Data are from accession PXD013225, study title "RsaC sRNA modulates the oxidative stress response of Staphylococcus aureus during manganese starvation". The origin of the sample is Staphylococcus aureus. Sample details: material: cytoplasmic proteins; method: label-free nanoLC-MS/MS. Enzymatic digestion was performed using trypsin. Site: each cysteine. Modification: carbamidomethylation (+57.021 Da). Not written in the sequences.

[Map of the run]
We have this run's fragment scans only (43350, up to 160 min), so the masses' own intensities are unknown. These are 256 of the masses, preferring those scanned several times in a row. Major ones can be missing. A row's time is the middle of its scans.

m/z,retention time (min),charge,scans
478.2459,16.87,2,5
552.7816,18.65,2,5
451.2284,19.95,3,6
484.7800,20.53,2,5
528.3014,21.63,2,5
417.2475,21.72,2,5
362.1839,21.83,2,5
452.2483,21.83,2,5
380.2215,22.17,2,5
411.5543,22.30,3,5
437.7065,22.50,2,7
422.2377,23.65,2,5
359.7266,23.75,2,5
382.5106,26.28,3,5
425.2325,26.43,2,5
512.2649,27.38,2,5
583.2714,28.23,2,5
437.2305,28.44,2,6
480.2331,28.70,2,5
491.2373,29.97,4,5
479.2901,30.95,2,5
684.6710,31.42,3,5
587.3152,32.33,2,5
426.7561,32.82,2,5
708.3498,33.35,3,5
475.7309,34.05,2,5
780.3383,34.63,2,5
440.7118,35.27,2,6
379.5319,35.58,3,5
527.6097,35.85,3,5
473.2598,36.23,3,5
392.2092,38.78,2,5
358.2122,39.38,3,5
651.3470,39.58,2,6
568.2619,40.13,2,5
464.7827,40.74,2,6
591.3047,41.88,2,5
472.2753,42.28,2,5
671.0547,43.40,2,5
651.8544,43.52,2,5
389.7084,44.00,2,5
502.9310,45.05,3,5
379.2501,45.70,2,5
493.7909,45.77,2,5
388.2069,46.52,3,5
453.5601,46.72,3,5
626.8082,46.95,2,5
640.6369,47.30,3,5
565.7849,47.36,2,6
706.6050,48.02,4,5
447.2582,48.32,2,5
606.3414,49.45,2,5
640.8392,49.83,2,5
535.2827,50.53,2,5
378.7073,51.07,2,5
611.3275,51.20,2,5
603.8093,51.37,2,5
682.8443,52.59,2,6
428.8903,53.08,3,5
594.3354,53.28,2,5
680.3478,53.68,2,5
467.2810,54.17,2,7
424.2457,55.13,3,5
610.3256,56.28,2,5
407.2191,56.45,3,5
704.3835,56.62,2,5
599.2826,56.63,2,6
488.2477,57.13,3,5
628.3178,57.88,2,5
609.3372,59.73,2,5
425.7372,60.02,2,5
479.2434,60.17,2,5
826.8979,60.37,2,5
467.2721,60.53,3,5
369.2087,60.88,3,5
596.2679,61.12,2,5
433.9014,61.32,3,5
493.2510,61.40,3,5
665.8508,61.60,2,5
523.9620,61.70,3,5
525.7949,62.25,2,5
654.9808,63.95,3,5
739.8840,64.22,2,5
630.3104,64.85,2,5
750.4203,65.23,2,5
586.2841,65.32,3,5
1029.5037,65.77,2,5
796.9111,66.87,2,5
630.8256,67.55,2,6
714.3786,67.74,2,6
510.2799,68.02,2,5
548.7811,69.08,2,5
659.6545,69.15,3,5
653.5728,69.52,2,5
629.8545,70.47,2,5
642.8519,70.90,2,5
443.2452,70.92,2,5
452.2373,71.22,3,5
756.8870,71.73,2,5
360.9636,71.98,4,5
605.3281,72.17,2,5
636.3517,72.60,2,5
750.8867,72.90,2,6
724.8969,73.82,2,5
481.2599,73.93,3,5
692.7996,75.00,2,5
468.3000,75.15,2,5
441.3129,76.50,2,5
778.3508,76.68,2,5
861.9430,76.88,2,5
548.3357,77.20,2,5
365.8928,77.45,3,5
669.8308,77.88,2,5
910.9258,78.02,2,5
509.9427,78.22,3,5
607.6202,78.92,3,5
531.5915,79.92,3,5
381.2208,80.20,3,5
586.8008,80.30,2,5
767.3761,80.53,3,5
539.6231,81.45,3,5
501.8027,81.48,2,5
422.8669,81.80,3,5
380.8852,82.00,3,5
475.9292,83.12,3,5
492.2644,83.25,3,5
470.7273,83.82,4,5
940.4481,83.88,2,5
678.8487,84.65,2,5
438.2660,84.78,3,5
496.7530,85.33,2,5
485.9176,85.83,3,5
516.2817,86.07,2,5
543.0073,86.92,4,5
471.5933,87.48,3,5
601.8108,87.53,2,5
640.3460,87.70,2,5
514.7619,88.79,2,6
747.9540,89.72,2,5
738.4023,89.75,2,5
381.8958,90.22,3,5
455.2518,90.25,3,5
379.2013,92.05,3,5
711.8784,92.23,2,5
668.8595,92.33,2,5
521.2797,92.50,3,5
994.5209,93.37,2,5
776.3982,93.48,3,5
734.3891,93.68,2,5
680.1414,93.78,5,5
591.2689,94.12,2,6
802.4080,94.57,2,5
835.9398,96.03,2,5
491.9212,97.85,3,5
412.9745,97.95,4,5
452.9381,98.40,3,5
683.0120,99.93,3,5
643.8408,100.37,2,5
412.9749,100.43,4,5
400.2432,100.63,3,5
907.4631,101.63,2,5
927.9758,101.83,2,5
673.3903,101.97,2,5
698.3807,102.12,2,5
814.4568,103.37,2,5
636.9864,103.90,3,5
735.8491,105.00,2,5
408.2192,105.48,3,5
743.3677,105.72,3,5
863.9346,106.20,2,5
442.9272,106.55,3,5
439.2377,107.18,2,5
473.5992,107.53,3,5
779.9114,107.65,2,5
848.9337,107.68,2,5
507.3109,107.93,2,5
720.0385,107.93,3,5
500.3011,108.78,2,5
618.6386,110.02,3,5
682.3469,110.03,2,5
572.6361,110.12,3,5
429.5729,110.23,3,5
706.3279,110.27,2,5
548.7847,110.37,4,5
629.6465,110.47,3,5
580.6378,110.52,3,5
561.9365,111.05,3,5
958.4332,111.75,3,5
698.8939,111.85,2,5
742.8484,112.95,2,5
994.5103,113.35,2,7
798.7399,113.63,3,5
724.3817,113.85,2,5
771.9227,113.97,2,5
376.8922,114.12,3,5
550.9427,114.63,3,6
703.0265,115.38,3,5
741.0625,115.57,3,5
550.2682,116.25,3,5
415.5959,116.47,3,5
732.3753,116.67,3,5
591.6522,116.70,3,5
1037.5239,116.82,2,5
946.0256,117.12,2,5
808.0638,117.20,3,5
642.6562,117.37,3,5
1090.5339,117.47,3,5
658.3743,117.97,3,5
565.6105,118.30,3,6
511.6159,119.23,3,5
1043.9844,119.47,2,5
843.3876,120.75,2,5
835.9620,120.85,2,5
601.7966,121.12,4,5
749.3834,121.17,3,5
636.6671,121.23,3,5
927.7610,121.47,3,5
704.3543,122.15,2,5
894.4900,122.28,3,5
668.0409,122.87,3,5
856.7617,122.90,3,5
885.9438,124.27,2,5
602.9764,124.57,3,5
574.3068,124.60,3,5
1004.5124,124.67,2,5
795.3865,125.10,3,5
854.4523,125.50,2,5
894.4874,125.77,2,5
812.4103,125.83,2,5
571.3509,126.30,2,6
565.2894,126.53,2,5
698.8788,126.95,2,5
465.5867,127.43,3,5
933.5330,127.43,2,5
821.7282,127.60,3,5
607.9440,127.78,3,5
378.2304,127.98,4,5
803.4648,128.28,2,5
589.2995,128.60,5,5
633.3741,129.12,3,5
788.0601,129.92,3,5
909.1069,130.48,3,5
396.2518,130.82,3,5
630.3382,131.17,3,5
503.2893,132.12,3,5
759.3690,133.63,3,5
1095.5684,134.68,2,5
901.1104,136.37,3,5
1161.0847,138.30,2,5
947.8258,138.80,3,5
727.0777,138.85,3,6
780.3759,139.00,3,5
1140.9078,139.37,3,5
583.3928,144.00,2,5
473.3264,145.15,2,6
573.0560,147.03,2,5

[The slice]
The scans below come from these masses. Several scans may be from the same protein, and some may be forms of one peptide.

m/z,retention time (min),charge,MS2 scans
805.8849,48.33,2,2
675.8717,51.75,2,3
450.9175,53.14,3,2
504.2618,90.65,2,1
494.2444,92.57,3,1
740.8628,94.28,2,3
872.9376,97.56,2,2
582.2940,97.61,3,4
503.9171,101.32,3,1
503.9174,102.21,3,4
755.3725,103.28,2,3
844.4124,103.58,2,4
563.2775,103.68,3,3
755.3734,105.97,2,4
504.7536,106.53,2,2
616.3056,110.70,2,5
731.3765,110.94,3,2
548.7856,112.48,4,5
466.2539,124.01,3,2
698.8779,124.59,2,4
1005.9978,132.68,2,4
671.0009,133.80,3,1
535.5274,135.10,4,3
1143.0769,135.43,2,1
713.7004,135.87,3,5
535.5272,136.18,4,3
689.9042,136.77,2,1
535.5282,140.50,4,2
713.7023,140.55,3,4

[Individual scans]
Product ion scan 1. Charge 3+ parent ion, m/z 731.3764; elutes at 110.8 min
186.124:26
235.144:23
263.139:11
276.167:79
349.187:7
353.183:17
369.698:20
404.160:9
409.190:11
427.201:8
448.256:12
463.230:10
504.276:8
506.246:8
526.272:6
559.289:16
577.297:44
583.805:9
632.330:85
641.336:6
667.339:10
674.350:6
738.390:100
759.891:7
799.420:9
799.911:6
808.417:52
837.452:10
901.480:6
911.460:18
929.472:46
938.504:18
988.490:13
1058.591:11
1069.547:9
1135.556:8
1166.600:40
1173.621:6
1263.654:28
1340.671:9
Fragment matches:
276.167  y2 +TR
504.276  y4 +LD
641.336  y5 +H
738.390  y6 +P
369.698  y6++
837.452  y7 +V
938.504  y8 +T
1069.547  y9 +M
1166.600  y10 +P
583.805  y10++
1263.654  y11 +P
632.330  y11++
759.891  y14++ +PGT
808.417  y15++ +P
263.139  b2 +VY
448.256  b4 +GK
577.297  b5 +E
674.350  b6 +P
929.472  b9 +PGT
526.272  y9-H2O++
799.911  y15-NH3++
559.289  b5-H2O
911.460  b9-H2O
235.144  a2
901.480  a9
186.124  int GK
349.187  int YGK
353.183  int PPGT
427.201  int TPPM
463.230  int PHLD
Proposed sequence: VYGKEPPGTPPMTVPHLDTR (0.99)

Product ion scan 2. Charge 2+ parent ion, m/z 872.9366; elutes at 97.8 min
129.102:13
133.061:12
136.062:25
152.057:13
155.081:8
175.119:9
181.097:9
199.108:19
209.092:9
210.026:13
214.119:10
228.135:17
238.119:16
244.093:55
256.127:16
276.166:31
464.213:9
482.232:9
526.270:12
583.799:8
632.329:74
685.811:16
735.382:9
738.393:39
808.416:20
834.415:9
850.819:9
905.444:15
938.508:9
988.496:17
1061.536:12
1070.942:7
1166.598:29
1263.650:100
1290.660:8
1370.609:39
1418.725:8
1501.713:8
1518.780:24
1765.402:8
Relative to scan 1, the neutral mass is about 447.25 Da lighter. The peaks in common include scan 1's y2, y6, y8, y10, y10++, y11, y11++ and y15++.
Fragment matches:
175.119  y1 +R
276.166  y2 +T
738.393  y6
938.508  y8 +TV
1166.598  y10 +PM
583.799  y10++
1263.650  y11 +P
632.329  y11++
1518.780  y14 +PGT
808.416  y15++ +P
526.270  y9-H2O++
209.092  b2-H2O
464.213  b5-H2O
199.108  a2
155.081  int PG
238.119  int PGT-H2O
256.127  int PGT
Proposed sequence: EPPGTPPMTVPHLDTR (0.99)

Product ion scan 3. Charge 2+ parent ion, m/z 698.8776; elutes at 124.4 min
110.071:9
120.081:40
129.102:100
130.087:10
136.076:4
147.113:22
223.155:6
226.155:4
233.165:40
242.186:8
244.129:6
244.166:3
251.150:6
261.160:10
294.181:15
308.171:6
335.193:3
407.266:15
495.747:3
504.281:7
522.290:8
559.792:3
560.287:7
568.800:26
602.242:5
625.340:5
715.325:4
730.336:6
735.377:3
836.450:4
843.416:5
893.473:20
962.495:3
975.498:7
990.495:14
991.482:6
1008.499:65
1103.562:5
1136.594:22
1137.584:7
Fragment matches:
147.113  y1 +K
294.181  y2 +F
407.266  y3 +L
522.290  y4 +D
836.450  y7 +SNL
893.473  y8 +G
1008.499  y9 +N[Deamidated]
1136.594  y10 +K
568.800  y10++
625.340  y11++ +L
261.160  b2 +FL
504.281  b4 +KN[Deamidated]
990.495  b9
495.747  b9++
129.102  y1-H2O
130.087  y1-NH3
991.482  y9-NH3
559.792  y10-H2O++
560.287  y10-NH3++
233.165  a2
962.495  a9
242.186  int LK
244.129  int KN[Deamidated]
120.081  immonium F
Proposed sequence: FLKN[Deamidated]GSNLDLFK (0.99)

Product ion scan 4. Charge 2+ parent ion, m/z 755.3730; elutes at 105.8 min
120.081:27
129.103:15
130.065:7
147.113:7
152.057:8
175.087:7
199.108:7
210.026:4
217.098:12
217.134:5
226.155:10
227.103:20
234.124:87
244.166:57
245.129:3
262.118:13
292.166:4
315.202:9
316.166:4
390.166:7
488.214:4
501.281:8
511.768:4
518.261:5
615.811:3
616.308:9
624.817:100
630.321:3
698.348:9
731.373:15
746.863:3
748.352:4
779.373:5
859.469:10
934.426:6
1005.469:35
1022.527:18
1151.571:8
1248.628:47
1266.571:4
Fragment matches:
147.113  y1 +K
244.166  y2 +P
315.202  y3 +A
501.281  y4 +W
630.321  y5 +E
731.373  y6 +T
859.469  y7 +K
1022.527  y8 +Y
511.768  y8++
1151.571  y9 +E
1248.628  y10 +P
624.817  y10++
698.348  y11++ +F
262.118  b2 +NF
488.214  b4 +PE
779.373  b6 +YK
1266.571  b10
129.103  y1-H2O
226.155  y2-H2O
615.811  y10-H2O++
616.308  y10-NH3++
234.124  a2
746.863  precursor-NH3++
199.108  int PE-CO
217.134  int FP-CO
227.103  int PE
245.129  int FP
292.166  int YK
390.166  int PEY
518.261  int PEYK
748.352  int PEYKTE
120.081  immonium F
Proposed sequence: NFPEYKTEWAPK (0.99)

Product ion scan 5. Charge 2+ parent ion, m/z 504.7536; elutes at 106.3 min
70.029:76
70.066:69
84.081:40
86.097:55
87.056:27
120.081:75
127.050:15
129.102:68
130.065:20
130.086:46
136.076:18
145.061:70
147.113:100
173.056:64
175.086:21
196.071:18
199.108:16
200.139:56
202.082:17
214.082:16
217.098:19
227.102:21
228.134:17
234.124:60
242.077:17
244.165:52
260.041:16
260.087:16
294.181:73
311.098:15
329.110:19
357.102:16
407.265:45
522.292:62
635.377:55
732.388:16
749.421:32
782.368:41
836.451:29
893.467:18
Against scan 3, this peptide measures about 388.25 Da lighter. Recurring here: that scan's y1, y2, y3, y4, y7 and y8.
Fragment matches:
147.113  y1 +K
294.181  y2 +F
407.265  y3 +L
522.292  y4 +D
635.377  y5 +L
749.421  y6 +N
836.451  y7 +S
893.467  y8 +G
173.056  b2 +N[Deamidated]G
260.087  b3 +S
129.102  y1-H2O
130.086  y1-NH3
732.388  y6-NH3
242.077  b3-H2O
357.102  b4-NH3
145.061  a2
200.139  int NL-CO
202.082  int SN
228.134  int NL
84.081  immonium K-NH3
86.097  immonium L/I
87.056  immonium N
120.081  immonium F
Proposed sequence: N[Deamidated]GSNLDLFK (0.99)

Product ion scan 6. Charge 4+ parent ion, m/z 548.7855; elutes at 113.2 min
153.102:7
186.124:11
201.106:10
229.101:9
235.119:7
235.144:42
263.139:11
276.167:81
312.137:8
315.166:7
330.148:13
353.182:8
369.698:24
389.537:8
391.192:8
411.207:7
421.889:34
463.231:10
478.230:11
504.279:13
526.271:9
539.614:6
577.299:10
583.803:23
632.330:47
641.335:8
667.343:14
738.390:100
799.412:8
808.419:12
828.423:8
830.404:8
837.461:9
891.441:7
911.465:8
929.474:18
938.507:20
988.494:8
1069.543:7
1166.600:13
The same neutral mass as scan 1, in a different charge state, but 2 min later. Recurring here: scan 1's y6++, y7, y8, y9, y10, y10++, y11++ and y15++.
Fragment matches:
276.167  y2 +TR
391.192  y3 +D
504.279  y4 +L
641.335  y5 +H
738.390  y6 +P
369.698  y6++
837.461  y7 +V
938.507  y8 +T
1069.543  y9 +M
1166.600  y10 +P
583.803  y10++
389.537  y10+++
632.330  y11++ +P
421.889  y11+++
808.419  y15++
263.139  b2 +VY
577.299  b5 +GKE
828.423  b8 +PPG
929.474  b9 +T
526.271  y9-H2O++
799.412  y15-H2O++
911.465  b9-H2O
235.144  a2
186.124  int GK
201.106  int PM-CO
229.101  int PM
235.119  int PH
312.137  int PMT-H2O
315.166  int GKE
330.148  int PMT
353.182  int PPGT
463.231  int PHLD
478.230  int YGKE
Proposed sequence: VYGKEPPGTPPMTVPHLDTR (0.99)

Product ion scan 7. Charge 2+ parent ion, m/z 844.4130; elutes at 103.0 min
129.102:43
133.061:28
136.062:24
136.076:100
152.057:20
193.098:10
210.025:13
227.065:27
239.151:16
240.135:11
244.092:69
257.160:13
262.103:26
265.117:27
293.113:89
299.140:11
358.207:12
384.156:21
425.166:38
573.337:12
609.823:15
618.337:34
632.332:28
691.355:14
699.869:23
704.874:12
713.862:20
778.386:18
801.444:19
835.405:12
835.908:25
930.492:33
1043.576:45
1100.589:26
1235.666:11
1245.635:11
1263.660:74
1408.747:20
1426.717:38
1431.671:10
Fragment matches:
133.061  y1 +N
262.103  y2 +E
425.166  y3 +Y
1431.671  y12
257.160  b2 +KQ
358.207  b3 +T
573.337  b5 +SK
801.444  b7 +DL
930.492  b8 +E
1043.576  b9 +L
1100.589  b10 +G
1263.660  b11 +Y
632.332  b11++
1426.717  b12 +Y
713.862  b12++
778.386  b13++ +E
244.092  y2-H2O
239.151  b2-H2O
240.135  b2-NH3
1245.635  b11-H2O
1235.666  a11
835.405  precursor-H2O++
835.908  precursor-NH3++
265.117  int YE-CO
293.113  int YE
384.156  int GYY
136.076  immonium Y
Proposed sequence: KQTSKDLELGYYEN (0.99)

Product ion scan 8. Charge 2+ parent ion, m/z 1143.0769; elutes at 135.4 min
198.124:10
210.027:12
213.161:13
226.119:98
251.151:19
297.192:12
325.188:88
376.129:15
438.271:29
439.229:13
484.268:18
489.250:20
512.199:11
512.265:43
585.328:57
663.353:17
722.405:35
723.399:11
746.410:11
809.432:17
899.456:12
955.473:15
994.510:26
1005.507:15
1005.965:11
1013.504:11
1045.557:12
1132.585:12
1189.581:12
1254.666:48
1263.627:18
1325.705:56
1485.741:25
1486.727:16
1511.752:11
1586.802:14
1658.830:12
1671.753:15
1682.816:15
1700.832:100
Fragment matches:
585.328  y5
251.151  b2 +HL
512.265  b5 +GGF
722.405  b7 +PI
809.432  b8 +S
994.510  b10 +GQ
1254.666  b12 +FL
1325.705  b13 +A
663.353  b13++
1485.741  b14 +C
1586.802  b15 +T
1700.832  b16 +N
899.456  b17++ +P
1658.830  y15-H2O
489.250  b10-NH3++
1682.816  b16-H2O
484.268  a5
198.124  int PQ-CO
213.161  int VI
226.119  int PQ
325.188  int PQV
376.129  int CTN
438.271  int PQVI
439.229  int NPQV
Proposed sequence: HLGGFPISGQFLACTNPQVIE (0.99)

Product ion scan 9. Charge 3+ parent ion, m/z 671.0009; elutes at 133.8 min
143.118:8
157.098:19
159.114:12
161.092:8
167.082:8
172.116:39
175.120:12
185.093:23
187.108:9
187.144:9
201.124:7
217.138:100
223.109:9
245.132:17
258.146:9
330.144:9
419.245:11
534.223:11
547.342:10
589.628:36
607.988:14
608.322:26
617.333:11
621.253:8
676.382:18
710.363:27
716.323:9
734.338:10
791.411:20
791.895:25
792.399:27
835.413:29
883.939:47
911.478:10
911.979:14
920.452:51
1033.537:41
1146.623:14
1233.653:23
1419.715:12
Fragment matches:
175.120  y1 +R
419.245  y3 +LM
547.342  y4 +K
676.382  y5 +E
791.411  y6 +D
920.452  y7 +E
1033.537  y8 +I
1146.623  y9 +L
1233.653  y10 +S
617.333  y10++
1419.715  y12 +GE
710.363  y12++
791.895  y13++ +Y
835.413  y14++ +S
883.939  y15++ +P
589.628  y15+++
245.132  b2 +MI
608.322  y10-H2O++
217.138  a2
157.098  int PS-CO
167.082  int PS-H2O
185.093  int PS
201.124  int SL
258.146  int EK
534.223  int PSYGE
621.253  int PSYGES
792.399  y13++ iso1
Proposed sequence: MIPSYGESLIEDEKLMR (0.99)

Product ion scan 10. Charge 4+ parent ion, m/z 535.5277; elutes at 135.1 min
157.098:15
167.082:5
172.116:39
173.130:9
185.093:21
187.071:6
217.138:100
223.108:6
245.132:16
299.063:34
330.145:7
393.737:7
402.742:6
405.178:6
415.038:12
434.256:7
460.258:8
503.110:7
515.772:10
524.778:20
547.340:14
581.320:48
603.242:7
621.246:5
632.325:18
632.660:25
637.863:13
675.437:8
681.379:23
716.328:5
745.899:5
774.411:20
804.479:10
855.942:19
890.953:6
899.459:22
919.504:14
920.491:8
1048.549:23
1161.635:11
Relative to scan 9, the neutral mass is about 128.10 Da heavier. The peaks in common include that scan's b2. Moved by the same mass: that scan's y3 to 547.340 (y4 here), y4 to 675.437 (y5 here), y5 to 804.479 (y6 here), y6 to 919.504 (y7 here), y7 to 1048.549 (y8 here).
Fragment matches:
434.256  y3 +MRK
547.340  y4 +L
675.437  y5 +K
804.479  y6 +E
402.742  y6++
919.504  y7 +D
460.258  y7++
1048.549  y8 +E
524.778  y8++
1161.635  y9 +I
581.320  y9++
637.863  y10++ +L
681.379  y11++ +S
745.899  y12++ +E
774.411  y13++ +G
855.942  y14++ +Y
899.459  y15++ +S
632.325  y16+++ +P
245.132  b2 +MI
393.737  y6-H2O++
515.772  y8-H2O++
890.953  y15-NH3++
217.138  a2
157.098  int PS-CO
167.082  int PS-H2O
185.093  int PS
187.071  int GE
405.178  int PSYG
632.660  y16+++ iso1
Proposed sequence: MIPSYGESLIEDEKLMRK (0.99)

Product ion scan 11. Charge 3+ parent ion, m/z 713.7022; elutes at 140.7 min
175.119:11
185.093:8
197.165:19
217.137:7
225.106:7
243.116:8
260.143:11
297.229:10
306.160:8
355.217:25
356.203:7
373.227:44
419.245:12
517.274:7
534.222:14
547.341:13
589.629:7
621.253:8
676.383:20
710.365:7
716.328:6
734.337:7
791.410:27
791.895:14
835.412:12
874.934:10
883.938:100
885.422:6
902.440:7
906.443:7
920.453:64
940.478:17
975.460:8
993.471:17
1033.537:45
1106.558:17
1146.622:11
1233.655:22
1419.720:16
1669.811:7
Compared with scan 9, the neutral mass is about 128.10 Da heavier. The peaks in common include scan 9's y9, y10, y12, y12++, y13++, y14++, y15++ and y15+++. Shifted by that mass: that scan's b2 to 373.227 (b3 here).
Fragment matches:
175.119  y1 +R
306.160  y2 +M
419.245  y3 +L
547.341  y4 +K
676.383  y5 +E
791.410  y6 +D
920.453  y7 +E
1033.537  y8 +I
517.274  y8++
1146.622  y9 +L
1233.655  y10 +S
1419.720  y12 +GE
710.365  y12++
791.895  y13++ +Y
1669.811  y14 +S
835.412  y14++
883.938  y15++ +P
589.629  y15+++
940.478  y16++ +I
260.143  b2 +KM
373.227  b3 +I
906.443  b8
993.471  b9 +S
1106.558  b10 +L
902.440  y7-H2O
874.934  y15-H2O++
243.116  b2-NH3
355.217  b3-H2O
356.203  b3-NH3
975.460  b9-H2O
185.093  int PS
534.222  int PSYGE
621.253  int PSYGES
Proposed sequence: KMIPSYGESLIEDEKLMR (0.99)

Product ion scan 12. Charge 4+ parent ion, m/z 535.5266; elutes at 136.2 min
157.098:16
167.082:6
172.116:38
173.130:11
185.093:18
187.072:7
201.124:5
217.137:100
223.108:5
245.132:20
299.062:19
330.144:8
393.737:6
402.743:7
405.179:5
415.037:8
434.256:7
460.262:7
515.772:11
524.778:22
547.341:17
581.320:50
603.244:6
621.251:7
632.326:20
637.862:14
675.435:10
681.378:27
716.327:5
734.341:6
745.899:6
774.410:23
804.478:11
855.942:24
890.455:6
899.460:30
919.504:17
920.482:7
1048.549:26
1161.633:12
Same precursor as scan 10. Recurring here: that scan's y9++, y10++, y11++, y12++, y13++, y14++, y15++ and y16+++.
Fragment matches:
434.256  y3 +MRK
547.341  y4 +L
675.435  y5 +K
804.478  y6 +E
402.743  y6++
919.504  y7 +D
1048.549  y8 +E
524.778  y8++
1161.633  y9 +I
581.320  y9++
637.862  y10++ +L
681.378  y11++ +S
745.899  y12++ +E
774.410  y13++ +G
855.942  y14++ +Y
899.460  y15++ +S
632.326  y16+++ +P
245.132  b2 +MI
393.737  y6-H2O++
515.772  y8-H2O++
890.455  y15-H2O++
217.137  a2
157.098  int PS-CO
167.082  int PS-H2O
173.130  int SL-CO
185.093  int PS
187.072  int GE
201.124  int SL
405.179  int PSYG
621.251  int PSYGES
Proposed sequence: MIPSYGESLIEDEKLMRK (0.99)

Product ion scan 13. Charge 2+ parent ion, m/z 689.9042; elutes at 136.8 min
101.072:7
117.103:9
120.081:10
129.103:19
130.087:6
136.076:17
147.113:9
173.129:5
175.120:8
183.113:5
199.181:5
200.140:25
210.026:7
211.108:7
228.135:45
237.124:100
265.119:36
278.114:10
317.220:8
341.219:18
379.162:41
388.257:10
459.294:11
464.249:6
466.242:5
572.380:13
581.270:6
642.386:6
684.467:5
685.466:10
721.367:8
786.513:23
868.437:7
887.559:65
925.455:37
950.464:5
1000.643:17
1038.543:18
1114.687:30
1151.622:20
Fragment matches:
147.113  y1 +K
317.220  y3 +AV
388.257  y4 +A
459.294  y5 +A
572.380  y6 +L
685.466  y7 +L
786.513  y8 +T
887.559  y9 +T
1000.643  y10 +I
1114.687  y11 +N
265.119  b2 +TY
379.162  b3 +N
129.103  y1-H2O
130.087  y1-NH3
237.124  a2
200.140  int NI-CO
228.135  int NI
278.114  int YN
136.076  immonium Y
Proposed sequence: TYNITTLLAAAVK (0.99)

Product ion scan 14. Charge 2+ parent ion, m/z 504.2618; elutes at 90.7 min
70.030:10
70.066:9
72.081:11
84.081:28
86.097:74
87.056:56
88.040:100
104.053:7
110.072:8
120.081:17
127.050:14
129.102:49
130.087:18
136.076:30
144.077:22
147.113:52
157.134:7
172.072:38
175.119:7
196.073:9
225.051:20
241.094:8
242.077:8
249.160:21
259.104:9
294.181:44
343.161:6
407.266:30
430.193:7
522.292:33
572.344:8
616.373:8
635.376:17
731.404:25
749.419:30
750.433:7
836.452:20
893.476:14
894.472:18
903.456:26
Compared with scan 5, the neutral mass is about 0.98 Da lighter. Shared peaks include that scan's y1, y2, y3, y4, y5, y6, y7 and y8. Shifted by that mass: scan 5's b2 to 172.072, b3 to 259.104.
Fragment matches:
147.113  y1 +K
294.181  y2 +F
407.266  y3 +L
522.292  y4 +D
635.376  y5 +L
749.419  y6 +N
836.452  y7 +S
893.476  y8 +G
172.072  b2 +NG
259.104  b3 +S
129.102  y1-H2O
130.087  y1-NH3
731.404  y6-H2O
241.094  b3-H2O
242.077  b3-NH3
87.056  a1
144.077  a2
343.161  int NLD
430.193  int SNLD
84.081  immonium K-NH3
86.097  immonium L/I
88.040  immonium D
120.081  immonium F
Proposed sequence: NGSNLDLFK (0.99)

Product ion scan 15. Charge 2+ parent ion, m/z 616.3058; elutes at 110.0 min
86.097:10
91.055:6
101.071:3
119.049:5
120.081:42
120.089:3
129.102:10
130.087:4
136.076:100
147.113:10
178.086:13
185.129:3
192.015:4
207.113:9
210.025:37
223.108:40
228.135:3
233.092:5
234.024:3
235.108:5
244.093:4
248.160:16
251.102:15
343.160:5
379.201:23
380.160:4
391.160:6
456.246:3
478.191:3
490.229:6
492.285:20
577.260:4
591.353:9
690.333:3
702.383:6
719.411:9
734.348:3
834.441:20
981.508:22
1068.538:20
Fragment matches:
147.113  y1 +K
248.160  y2 +T
379.201  y3 +M
492.285  y4 +I
591.353  y5 +V
719.411  y6 +Q
834.441  y7 +D
981.508  y8 +F
1068.538  y9 +S
251.102  b2 +YS
129.102  y1-H2O
130.087  y1-NH3
702.383  y6-NH3
233.092  b2-H2O
380.160  b3-H2O
223.108  a2
207.113  int SF-CO
228.135  int QV
235.108  int SF
244.093  int DQ
343.160  int DQV
391.160  int FDQ
456.246  int DQVI
478.191  int SFDQ
490.229  int FDQV
86.097  immonium L/I
101.071  immonium Q
120.081  immonium F
136.076  immonium Y
Proposed sequence: YSFDQVIMTK (0.99)

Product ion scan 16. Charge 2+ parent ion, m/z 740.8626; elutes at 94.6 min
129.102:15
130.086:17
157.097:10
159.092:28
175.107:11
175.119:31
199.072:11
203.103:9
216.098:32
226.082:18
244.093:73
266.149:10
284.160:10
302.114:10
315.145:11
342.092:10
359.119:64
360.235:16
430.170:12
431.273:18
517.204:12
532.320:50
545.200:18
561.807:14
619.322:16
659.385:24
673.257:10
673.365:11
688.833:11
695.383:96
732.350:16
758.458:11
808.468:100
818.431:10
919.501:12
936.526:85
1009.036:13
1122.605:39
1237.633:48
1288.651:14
Fragment matches:
175.119  y1 +R
360.235  y3 +GK
431.273  y4 +A
532.320  y5 +T
695.383  y6 +Y
808.468  y7 +L
936.526  y8 +Q
1122.605  y9 +W
561.807  y9++
1237.633  y10 +D
619.322  y10++
244.093  b2 +NE
359.119  b3 +D
545.200  b4 +W
673.257  b5 +Q
919.501  y8-NH3
226.082  b2-H2O
342.092  b3-NH3
216.098  a2
517.204  a4
732.350  precursor-NH3++
302.114  int DW
315.145  int WQ
430.170  int DWQ
159.092  immonium W
Proposed sequence: NEDWQLYTAGKR (0.99)

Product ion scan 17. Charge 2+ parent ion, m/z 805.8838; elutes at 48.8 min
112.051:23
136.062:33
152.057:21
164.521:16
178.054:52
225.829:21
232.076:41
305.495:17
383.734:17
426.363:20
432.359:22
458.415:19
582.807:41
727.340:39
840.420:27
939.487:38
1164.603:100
Fragment matches:
727.340  y6
840.420  y7 +I
939.487  y8 +V
1164.603  y10 +PQ
582.807  y10++
232.076  b2 +AC
Proposed sequence: ACTNPQVIEQHDAK (0.90)

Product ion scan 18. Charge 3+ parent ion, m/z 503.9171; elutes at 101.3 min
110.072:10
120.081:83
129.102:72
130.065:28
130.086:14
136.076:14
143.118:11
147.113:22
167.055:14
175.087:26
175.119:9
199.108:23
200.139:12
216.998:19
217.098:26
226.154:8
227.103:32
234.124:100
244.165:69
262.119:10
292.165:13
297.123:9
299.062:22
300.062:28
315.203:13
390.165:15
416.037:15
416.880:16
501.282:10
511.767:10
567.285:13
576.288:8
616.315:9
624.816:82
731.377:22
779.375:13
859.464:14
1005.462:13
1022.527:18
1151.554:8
Same neutral mass as scan 4, in a different charge state, but 4 min earlier. Recurring here: that scan's y3, y4, y6, y7, y8, y8++, y9 and y10++.
Fragment matches:
147.113  y1 +K
244.165  y2 +P
315.203  y3 +A
501.282  y4 +W
731.377  y6 +TE
859.464  y7 +K
1022.527  y8 +Y
511.767  y8++
1151.554  y9 +E
576.288  y9++
624.816  y10++ +P
416.880  y10+++
262.119  b2 +NF
779.375  b6
129.102  y1-H2O
130.086  y1-NH3
226.154  y2-H2O
567.285  y9-H2O++
234.124  a2
199.108  int PE-CO
227.103  int PE
292.165  int YK
390.165  int PEY
120.081  immonium F
136.076  immonium Y
Proposed sequence: NFPEYKTEWAPK (0.99)

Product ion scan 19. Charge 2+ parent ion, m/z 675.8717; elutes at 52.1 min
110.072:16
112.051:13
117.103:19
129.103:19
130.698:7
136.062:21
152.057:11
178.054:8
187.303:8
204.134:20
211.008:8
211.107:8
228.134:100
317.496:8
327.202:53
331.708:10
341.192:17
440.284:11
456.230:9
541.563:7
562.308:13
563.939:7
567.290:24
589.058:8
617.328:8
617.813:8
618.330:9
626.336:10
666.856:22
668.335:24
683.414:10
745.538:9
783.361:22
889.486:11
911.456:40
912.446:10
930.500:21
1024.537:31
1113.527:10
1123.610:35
Fragment matches:
204.134  y2 +GK
341.192  y3 +H
567.290  y5 +PE
668.335  y6 +T
783.361  y7 +D
911.456  y8 +K
456.230  y8++
1024.537  y9 +I
1123.610  y10 +V
562.308  y10++
626.336  y11++ +Q
228.134  b2 +VQ
327.202  b3 +V
440.284  b4 +I
683.414  b6 +KD
129.103  y1-H2O
617.328  y11-H2O++
211.107  b2-NH3
110.072  immonium H
Proposed sequence: VQVIKDTPEHGK (0.99)

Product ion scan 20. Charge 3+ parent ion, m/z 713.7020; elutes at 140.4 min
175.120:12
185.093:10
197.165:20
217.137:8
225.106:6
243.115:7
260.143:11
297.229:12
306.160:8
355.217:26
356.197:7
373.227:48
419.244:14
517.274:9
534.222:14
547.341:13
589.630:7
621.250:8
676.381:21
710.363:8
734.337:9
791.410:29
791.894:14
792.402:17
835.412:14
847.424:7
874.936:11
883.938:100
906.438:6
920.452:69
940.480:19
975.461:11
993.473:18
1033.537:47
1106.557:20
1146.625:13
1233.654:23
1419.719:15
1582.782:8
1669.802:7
Same precursor as scan 11 and at about the same time. Recurring here: scan 11's y12, y12++, y13++, y14, y14++, y15++, y15+++ and y16++.
Fragment matches:
175.120  y1 +R
306.160  y2 +M
419.244  y3 +L
547.341  y4 +K
676.381  y5 +E
791.410  y6 +D
920.452  y7 +E
1033.537  y8 +I
517.274  y8++
1146.625  y9 +L
1233.654  y10 +S
1419.719  y12 +GE
710.363  y12++
1582.782  y13 +Y
791.894  y13++
1669.802  y14 +S
835.412  y14++
883.938  y15++ +P
589.630  y15+++
940.480  y16++ +I
260.143  b2 +KM
373.227  b3 +I
906.438  b8
993.473  b9 +S
1106.557  b10 +L
874.936  y15-H2O++
243.115  b2-NH3
355.217  b3-H2O
356.197  b3-NH3
975.461  b9-H2O
185.093  int PS
534.222  int PSYGE
621.250  int PSYGES
792.402  y13++ iso1
Proposed sequence: KMIPSYGESLIEDEKLMR (0.99)

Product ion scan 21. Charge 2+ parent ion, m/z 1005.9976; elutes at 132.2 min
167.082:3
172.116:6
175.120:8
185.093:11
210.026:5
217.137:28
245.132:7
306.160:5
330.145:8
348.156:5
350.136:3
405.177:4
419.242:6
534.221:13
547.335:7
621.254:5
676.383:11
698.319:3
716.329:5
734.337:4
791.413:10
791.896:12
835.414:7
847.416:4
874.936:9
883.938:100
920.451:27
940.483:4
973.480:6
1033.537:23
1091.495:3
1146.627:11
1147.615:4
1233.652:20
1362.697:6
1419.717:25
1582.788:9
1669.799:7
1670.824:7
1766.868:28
The same neutral mass as scan 9, in a different charge state, but 2 min earlier. The peaks in common include that scan's y7, y8, y9, y10, y12, y13++, y14++ and y15++.
Fragment matches:
175.120  y1 +R
306.160  y2 +M
419.242  y3 +L
547.335  y4 +K
676.383  y5 +E
791.413  y6 +D
920.451  y7 +E
1033.537  y8 +I
1146.627  y9 +L
1233.652  y10 +S
1362.697  y11 +E
1419.717  y12 +G
1582.788  y13 +Y
791.896  y13++
1669.799  y14 +S
835.414  y14++
1766.868  y15 +P
883.938  y15++
940.483  y16++ +I
245.132  b2 +MI
874.936  y15-H2O++
217.137  a2
167.082  int PS-H2O
185.093  int PS
330.145  int PSY-H2O
348.156  int PSY
350.136  int YGE
405.177  int PSYG
534.221  int PSYGE
621.254  int PSYGES
Proposed sequence: MIPSYGESLIEDEKLMR (0.99)

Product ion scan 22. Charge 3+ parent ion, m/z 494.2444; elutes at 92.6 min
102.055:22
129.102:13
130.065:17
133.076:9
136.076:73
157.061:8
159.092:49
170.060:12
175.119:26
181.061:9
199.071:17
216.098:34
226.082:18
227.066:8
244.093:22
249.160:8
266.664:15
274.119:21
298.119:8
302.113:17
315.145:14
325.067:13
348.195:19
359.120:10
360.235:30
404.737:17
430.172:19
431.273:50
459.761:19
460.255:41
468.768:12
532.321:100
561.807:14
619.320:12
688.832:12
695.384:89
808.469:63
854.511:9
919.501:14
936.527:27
The same neutral mass as scan 16, in a different charge state, but 2 min earlier. Shared peaks include that scan's y3, y4, y5, y6, y7, y8, y9++ and y10++.
Fragment matches:
175.119  y1 +R
360.235  y3 +GK
431.273  y4 +A
532.321  y5 +T
266.664  y5++
695.384  y6 +Y
348.195  y6++
808.469  y7 +L
404.737  y7++
936.527  y8 +Q
468.768  y8++
561.807  y9++ +W
619.320  y10++ +D
244.093  b2 +NE
359.120  b3 +D
919.501  y8-NH3
459.761  y8-H2O++
460.255  y8-NH3++
226.082  b2-H2O
227.066  b2-NH3
216.098  a2
274.119  int DW-CO
302.113  int DW
315.145  int WQ
430.172  int DWQ
102.055  immonium E
136.076  immonium Y
159.092  immonium W
Proposed sequence: NEDWQLYTAGKR (0.99)

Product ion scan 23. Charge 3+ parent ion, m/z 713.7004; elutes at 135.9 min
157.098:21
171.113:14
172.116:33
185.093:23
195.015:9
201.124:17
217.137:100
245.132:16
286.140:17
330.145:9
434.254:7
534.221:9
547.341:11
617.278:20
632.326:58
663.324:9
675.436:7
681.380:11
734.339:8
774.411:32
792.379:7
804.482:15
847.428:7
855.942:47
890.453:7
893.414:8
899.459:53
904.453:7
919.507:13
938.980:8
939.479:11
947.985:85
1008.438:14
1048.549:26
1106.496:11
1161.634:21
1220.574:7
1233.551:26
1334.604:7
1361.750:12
Same neutral mass as scan 12, in a different charge state and at about the same time. Recurring here: that scan's y7, y8, y9, y11++, y13++, y14++, y15++ and y16+++.
Fragment matches:
434.254  y3 +MRK
547.341  y4 +L
675.436  y5 +K
804.482  y6 +E
919.507  y7 +D
1048.549  y8 +E
1161.634  y9 +I
1361.750  y11 +SL
681.380  y11++
774.411  y13++ +GE
855.942  y14++ +Y
899.459  y15++ +S
947.985  y16++ +P
632.326  y16+++
245.132  b2 +MI
847.428  y14-NH3++
890.453  y15-H2O++
938.980  y16-H2O++
939.479  y16-NH3++
217.137  a2
157.098  int PS-CO
185.093  int PS
201.124  int SL
534.221  int PSYGE
Proposed sequence: MIPSYGESLIEDEKLMRK (0.99)

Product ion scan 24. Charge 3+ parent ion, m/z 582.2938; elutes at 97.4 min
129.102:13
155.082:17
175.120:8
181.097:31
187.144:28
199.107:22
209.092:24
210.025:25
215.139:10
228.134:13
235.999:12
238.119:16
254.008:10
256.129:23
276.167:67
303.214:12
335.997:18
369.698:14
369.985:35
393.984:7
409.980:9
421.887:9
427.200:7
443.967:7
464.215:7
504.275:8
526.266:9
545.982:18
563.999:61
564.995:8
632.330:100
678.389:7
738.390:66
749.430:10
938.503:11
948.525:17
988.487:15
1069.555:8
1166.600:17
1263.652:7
The same neutral mass as scan 2, in a different charge state and at about the same time. Shared peaks include that scan's y1, y2, y6, y8, y10, y11 and y11++.
Fragment matches:
175.120  y1 +R
276.167  y2 +T
504.275  y4 +LD
738.390  y6 +PH
369.698  y6++
938.503  y8 +TV
1069.555  y9 +M
1166.600  y10 +P
1263.652  y11 +P
632.330  y11++
526.266  y9-H2O++
209.092  b2-H2O
464.215  b5-H2O
199.107  a2
155.082  int PG
238.119  int PGT-H2O
256.129  int PGT
427.200  int TPPM
Proposed sequence: EPPGTPPMTVPHLDTR (0.99)

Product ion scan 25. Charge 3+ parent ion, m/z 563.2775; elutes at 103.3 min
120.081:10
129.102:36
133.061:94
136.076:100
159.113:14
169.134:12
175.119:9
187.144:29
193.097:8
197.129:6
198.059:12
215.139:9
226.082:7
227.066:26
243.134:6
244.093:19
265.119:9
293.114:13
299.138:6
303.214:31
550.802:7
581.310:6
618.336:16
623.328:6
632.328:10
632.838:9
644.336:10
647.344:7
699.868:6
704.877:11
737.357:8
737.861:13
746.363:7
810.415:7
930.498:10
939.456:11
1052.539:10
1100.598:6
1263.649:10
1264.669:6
Same neutral mass as scan 7, at another charge and at about the same time. The peaks in common include scan 7's b8, b10, b11, b11++ and y1.
Fragment matches:
133.061  y1 +N
930.498  b8
1100.598  b10 +LG
550.802  b10++
1263.649  b11 +Y
632.328  b11++
244.093  y2-H2O
120.081  b2-H2O++
623.328  b11-H2O++
215.139  int LE-CO
243.134  int LE
265.119  int YE-CO
293.114  int YE
136.076  immonium Y
Proposed sequence: KQTSKDLELGYYEN (0.90)

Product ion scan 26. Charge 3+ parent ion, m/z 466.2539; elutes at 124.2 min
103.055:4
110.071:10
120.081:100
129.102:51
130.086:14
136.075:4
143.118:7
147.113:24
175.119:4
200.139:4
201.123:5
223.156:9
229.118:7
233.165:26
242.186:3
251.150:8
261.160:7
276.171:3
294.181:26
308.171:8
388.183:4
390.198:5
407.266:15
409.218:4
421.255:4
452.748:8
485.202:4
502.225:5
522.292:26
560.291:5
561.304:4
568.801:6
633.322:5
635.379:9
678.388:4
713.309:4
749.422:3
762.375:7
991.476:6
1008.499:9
Same neutral mass as scan 3, at another charge and at about the same time. The peaks in common include that scan's b2, y1, y2, y3, y4, y9 and y10++.
Fragment matches:
147.113  y1 +K
294.181  y2 +F
407.266  y3 +L
522.292  y4 +D
635.379  y5 +L
749.422  y6 +N
1008.499  y9 +N[Deamidated]GS
568.801  y10++ +K
261.160  b2 +FL
561.304  b5 +KN[Deamidated]G
762.375  b7 +SN
129.102  y1-H2O
130.086  y1-NH3
276.171  y2-H2O
991.476  y9-NH3
560.291  y10-NH3++
233.165  a2
201.123  int LD-CO
229.118  int LD
242.186  int LK
388.183  int KN[Deamidated]GS
120.081  immonium F
Proposed sequence: FLKN[Deamidated]GSNLDLFK (0.95)

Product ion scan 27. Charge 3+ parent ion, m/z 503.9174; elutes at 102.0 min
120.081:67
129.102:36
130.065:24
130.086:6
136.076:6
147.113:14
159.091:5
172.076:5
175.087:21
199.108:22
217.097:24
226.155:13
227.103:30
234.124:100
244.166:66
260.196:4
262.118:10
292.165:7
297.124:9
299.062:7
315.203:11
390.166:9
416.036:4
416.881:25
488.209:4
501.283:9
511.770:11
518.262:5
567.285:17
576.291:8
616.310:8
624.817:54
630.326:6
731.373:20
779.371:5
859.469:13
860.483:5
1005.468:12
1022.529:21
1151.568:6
The same precursor as scan 18. Shared peaks include scan 18's y6, y7, y8, y8++, y9, y9++, y10++ and y10+++.
Fragment matches:
147.113  y1 +K
244.166  y2 +P
315.203  y3 +A
501.283  y4 +W
630.326  y5 +E
731.373  y6 +T
859.469  y7 +K
1022.529  y8 +Y
511.770  y8++
1151.568  y9 +E
576.291  y9++
624.817  y10++ +P
416.881  y10+++
262.118  b2 +NF
488.209  b4 +PE
779.371  b6 +YK
129.102  y1-H2O
130.086  y1-NH3
226.155  y2-H2O
567.285  y9-H2O++
234.124  a2
199.108  int PE-CO
227.103  int PE
292.165  int YK
390.166  int PEY
518.262  int PEYK
120.081  immonium F
136.076  immonium Y
159.091  immonium W
Proposed sequence: NFPEYKTEWAPK (0.99)

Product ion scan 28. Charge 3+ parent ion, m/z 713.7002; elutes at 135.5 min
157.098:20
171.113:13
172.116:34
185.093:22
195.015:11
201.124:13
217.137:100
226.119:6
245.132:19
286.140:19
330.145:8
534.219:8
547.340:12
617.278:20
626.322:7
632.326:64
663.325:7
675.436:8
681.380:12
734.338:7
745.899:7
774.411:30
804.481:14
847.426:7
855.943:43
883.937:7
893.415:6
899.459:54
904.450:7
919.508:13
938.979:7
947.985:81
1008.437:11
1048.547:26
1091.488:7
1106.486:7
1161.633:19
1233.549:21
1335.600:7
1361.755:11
Same precursor as scan 23 and at about the same time. Recurring here: that scan's y9, y11, y11++, y13++, y14++, y15++, y16++ and y16+++.
Fragment matches:
547.340  y4
675.436  y5 +K
804.481  y6 +E
919.508  y7 +D
1048.547  y8 +E
1161.633  y9 +I
1361.755  y11 +SL
681.380  y11++
745.899  y12++ +E
774.411  y13++ +G
855.943  y14++ +Y
899.459  y15++ +S
947.985  y16++ +P
632.326  y16+++
245.132  b2 +MI
847.426  y14-NH3++
938.979  y16-H2O++
217.137  a2
157.098  int PS-CO
185.093  int PS
201.124  int SL
534.219  int PSYGE
Proposed sequence: MIPSYGESLIEDEKLMRK (0.99)

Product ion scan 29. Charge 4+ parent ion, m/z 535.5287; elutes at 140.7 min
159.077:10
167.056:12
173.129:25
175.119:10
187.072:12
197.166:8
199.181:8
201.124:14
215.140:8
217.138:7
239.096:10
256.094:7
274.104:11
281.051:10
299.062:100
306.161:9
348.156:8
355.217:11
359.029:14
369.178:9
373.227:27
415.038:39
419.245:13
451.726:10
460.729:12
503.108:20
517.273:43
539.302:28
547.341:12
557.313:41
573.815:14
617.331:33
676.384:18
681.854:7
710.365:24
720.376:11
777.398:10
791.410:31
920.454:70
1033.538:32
Same neutral mass as scan 11, in a different charge state and at about the same time. Recurring here: that scan's y3, y4, y5, y6, y7, y8, y8++ and y12++.
Fragment matches:
175.119  y1 +R
306.161  y2 +M
419.245  y3 +L
547.341  y4 +K
676.384  y5 +E
791.410  y6 +D
920.454  y7 +E
460.729  y7++
1033.538  y8 +I
517.273  y8++
573.815  y9++ +L
617.331  y10++ +S
681.854  y11++ +E
710.365  y12++ +G
373.227  b3 +KMI
557.313  b5 +PS
720.376  b6 +Y
777.398  b7 +G
451.726  y7-H2O++
355.217  b3-H2O
539.302  b5-H2O
159.077  int GE-CO
173.129  int SL-CO
187.072  int GE
201.124  int SL
256.094  int GES-H2O
274.104  int GES
348.156  int PSY
Proposed sequence: KMIPSYGESLIEDEKLMR (0.99)

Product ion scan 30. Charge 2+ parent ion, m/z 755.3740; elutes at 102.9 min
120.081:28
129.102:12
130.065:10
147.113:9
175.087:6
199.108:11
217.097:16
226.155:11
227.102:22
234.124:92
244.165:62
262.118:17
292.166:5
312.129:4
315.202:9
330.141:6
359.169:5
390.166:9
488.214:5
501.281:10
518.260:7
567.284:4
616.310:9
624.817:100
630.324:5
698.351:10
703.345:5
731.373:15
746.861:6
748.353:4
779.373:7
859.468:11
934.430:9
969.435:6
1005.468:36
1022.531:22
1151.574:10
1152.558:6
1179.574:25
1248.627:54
The same precursor as scan 4, but 3 min earlier. Shared peaks include scan 4's y5, y6, y7, y8, y9, y10, y10++ and y11++.
Fragment matches:
147.113  y1 +K
244.165  y2 +P
315.202  y3 +A
501.281  y4 +W
630.324  y5 +E
731.373  y6 +T
859.468  y7 +K
1022.531  y8 +Y
1151.574  y9 +E
1248.627  y10 +P
624.817  y10++
698.351  y11++ +F
262.118  b2 +NF
359.169  b3 +P
488.214  b4 +E
779.373  b6 +YK
129.102  y1-H2O
226.155  y2-H2O
567.284  y9-H2O++
234.124  a2
746.861  precursor-NH3++
199.108  int PE-CO
227.102  int PE
292.166  int YK
390.166  int PEY
518.260  int PEYK
748.353  int PEYKTE
120.081  immonium F
Proposed sequence: NFPEYKTEWAPK (0.99)

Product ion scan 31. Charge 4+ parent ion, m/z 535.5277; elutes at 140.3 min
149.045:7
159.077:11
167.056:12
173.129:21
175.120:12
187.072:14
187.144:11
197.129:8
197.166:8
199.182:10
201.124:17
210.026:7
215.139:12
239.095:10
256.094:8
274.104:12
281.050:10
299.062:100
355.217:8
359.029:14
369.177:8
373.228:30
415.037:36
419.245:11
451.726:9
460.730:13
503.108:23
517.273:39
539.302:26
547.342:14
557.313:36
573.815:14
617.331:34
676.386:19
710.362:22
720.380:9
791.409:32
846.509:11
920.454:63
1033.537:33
Same neutral mass as scan 20, in a different charge state and at about the same time. Shared peaks include that scan's y3, y4, y5, y6, y7, y8, y8++ and y12++.
Fragment matches:
175.120  y1 +R
419.245  y3 +LM
547.342  y4 +K
676.386  y5 +E
791.409  y6 +D
920.454  y7 +E
460.730  y7++
1033.537  y8 +I
517.273  y8++
573.815  y9++ +L
617.331  y10++ +S
710.362  y12++ +GE
373.228  b3 +KMI
557.313  b5 +PS
720.380  b6 +Y
451.726  y7-H2O++
355.217  b3-H2O
539.302  b5-H2O
159.077  int GE-CO
173.129  int SL-CO
187.072  int GE
201.124  int SL
256.094  int GES-H2O
274.104  int GES
Proposed sequence: KMIPSYGESLIEDEKLMR (0.99)

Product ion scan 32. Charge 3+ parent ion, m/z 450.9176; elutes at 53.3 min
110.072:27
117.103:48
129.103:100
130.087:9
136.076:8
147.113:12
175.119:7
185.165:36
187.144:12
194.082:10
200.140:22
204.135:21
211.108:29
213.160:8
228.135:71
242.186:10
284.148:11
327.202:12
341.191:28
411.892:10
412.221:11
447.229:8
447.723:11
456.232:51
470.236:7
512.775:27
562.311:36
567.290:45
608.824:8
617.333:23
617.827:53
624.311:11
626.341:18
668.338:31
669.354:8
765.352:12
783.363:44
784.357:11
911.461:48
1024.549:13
The same neutral mass as scan 19, in a different charge state. Recurring here: that scan's y5, y6, y7, y8, y8++, y9, y10++ and y11++.
Fragment matches:
147.113  y1 +K
204.135  y2 +G
341.191  y3 +H
470.236  y4 +E
567.290  y5 +P
284.148  y5++
668.338  y6 +T
783.363  y7 +D
911.461  y8 +K
456.232  y8++
1024.549  y9 +I
512.775  y9++
562.311  y10++ +V
626.341  y11++ +Q
228.135  b2 +VQ
327.202  b3 +V
129.103  y1-H2O
130.087  y1-NH3
765.352  y7-H2O
447.229  y8-H2O++
447.723  y8-NH3++
617.333  y11-H2O++
617.827  y11-NH3++
211.108  b2-NH3
200.140  a2
185.165  int VI-CO
213.160  int VI
242.186  int IK
110.072  immonium H
Proposed sequence: VQVIKDTPEHGK (0.99)

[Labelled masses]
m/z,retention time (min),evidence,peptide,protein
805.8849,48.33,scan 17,ACTNPQVIEQHDAK,mqo2
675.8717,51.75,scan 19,VQVIKDTPEHGK,mqo2
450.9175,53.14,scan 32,VQVIKDTPEHGK,mqo2
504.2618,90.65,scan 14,NGSNLDLFK,mqo2
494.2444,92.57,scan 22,NEDWQLYTAGKR,mqo2
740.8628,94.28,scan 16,NEDWQLYTAGKR,mqo2
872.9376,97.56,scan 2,EPPGTPPMTVPHLDTR,mqo2
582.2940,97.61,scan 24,EPPGTPPMTVPHLDTR,mqo2
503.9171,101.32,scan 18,NFPEYKTEWAPK,mqo2
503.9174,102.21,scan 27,NFPEYKTEWAPK,mqo2
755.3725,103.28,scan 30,NFPEYKTEWAPK,mqo2
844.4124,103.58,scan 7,KQTSKDLELGYYEN,mqo2
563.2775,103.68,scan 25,KQTSKDLELGYYEN,mqo2
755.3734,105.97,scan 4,NFPEYKTEWAPK,mqo2
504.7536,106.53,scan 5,N[Deamidated]GSNLDLFK,mqo2
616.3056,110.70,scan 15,YSFDQVIMTK,mqo2
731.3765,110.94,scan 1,VYGKEPPGTPPMTVPHLDTR,mqo2
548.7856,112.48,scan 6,VYGKEPPGTPPMTVPHLDTR,mqo2
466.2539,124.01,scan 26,FLKN[Deamidated]GSNLDLFK,mqo2
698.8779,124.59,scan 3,FLKN[Deamidated]GSNLDLFK,mqo2
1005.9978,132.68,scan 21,MIPSYGESLIEDEKLMR,mqo2
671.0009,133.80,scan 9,MIPSYGESLIEDEKLMR,mqo2
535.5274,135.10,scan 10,MIPSYGESLIEDEKLMRK,mqo2
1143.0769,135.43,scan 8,HLGGFPISGQFLACTNPQVIE,mqo2
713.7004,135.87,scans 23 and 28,MIPSYGESLIEDEKLMRK,mqo2
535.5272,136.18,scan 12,MIPSYGESLIEDEKLMRK,mqo2
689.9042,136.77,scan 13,TYNITTLLAAAVK,mqo2
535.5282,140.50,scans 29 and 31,KMIPSYGESLIEDEKLMR,mqo2
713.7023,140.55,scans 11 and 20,KMIPSYGESLIEDEKLMR,mqo2

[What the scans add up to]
- Scans 1, 2, 3, 4, 5, 6, 7, 8, 9, 10, 11, 12, 13, 14, 15, 16, 17, 18, 19, 20, 21, 22, 23, 24, 25, 26, 27, 28, 29, 30, 31 and 32: 15 peptides of Probable malate:quinone oxidoreductase 2 (mqo2, P65424). These scans cover residues 262-307, 327-338, 342-354, 361-370, 386-409, 450-461, 464-482 and 485-498 of its 498 residues.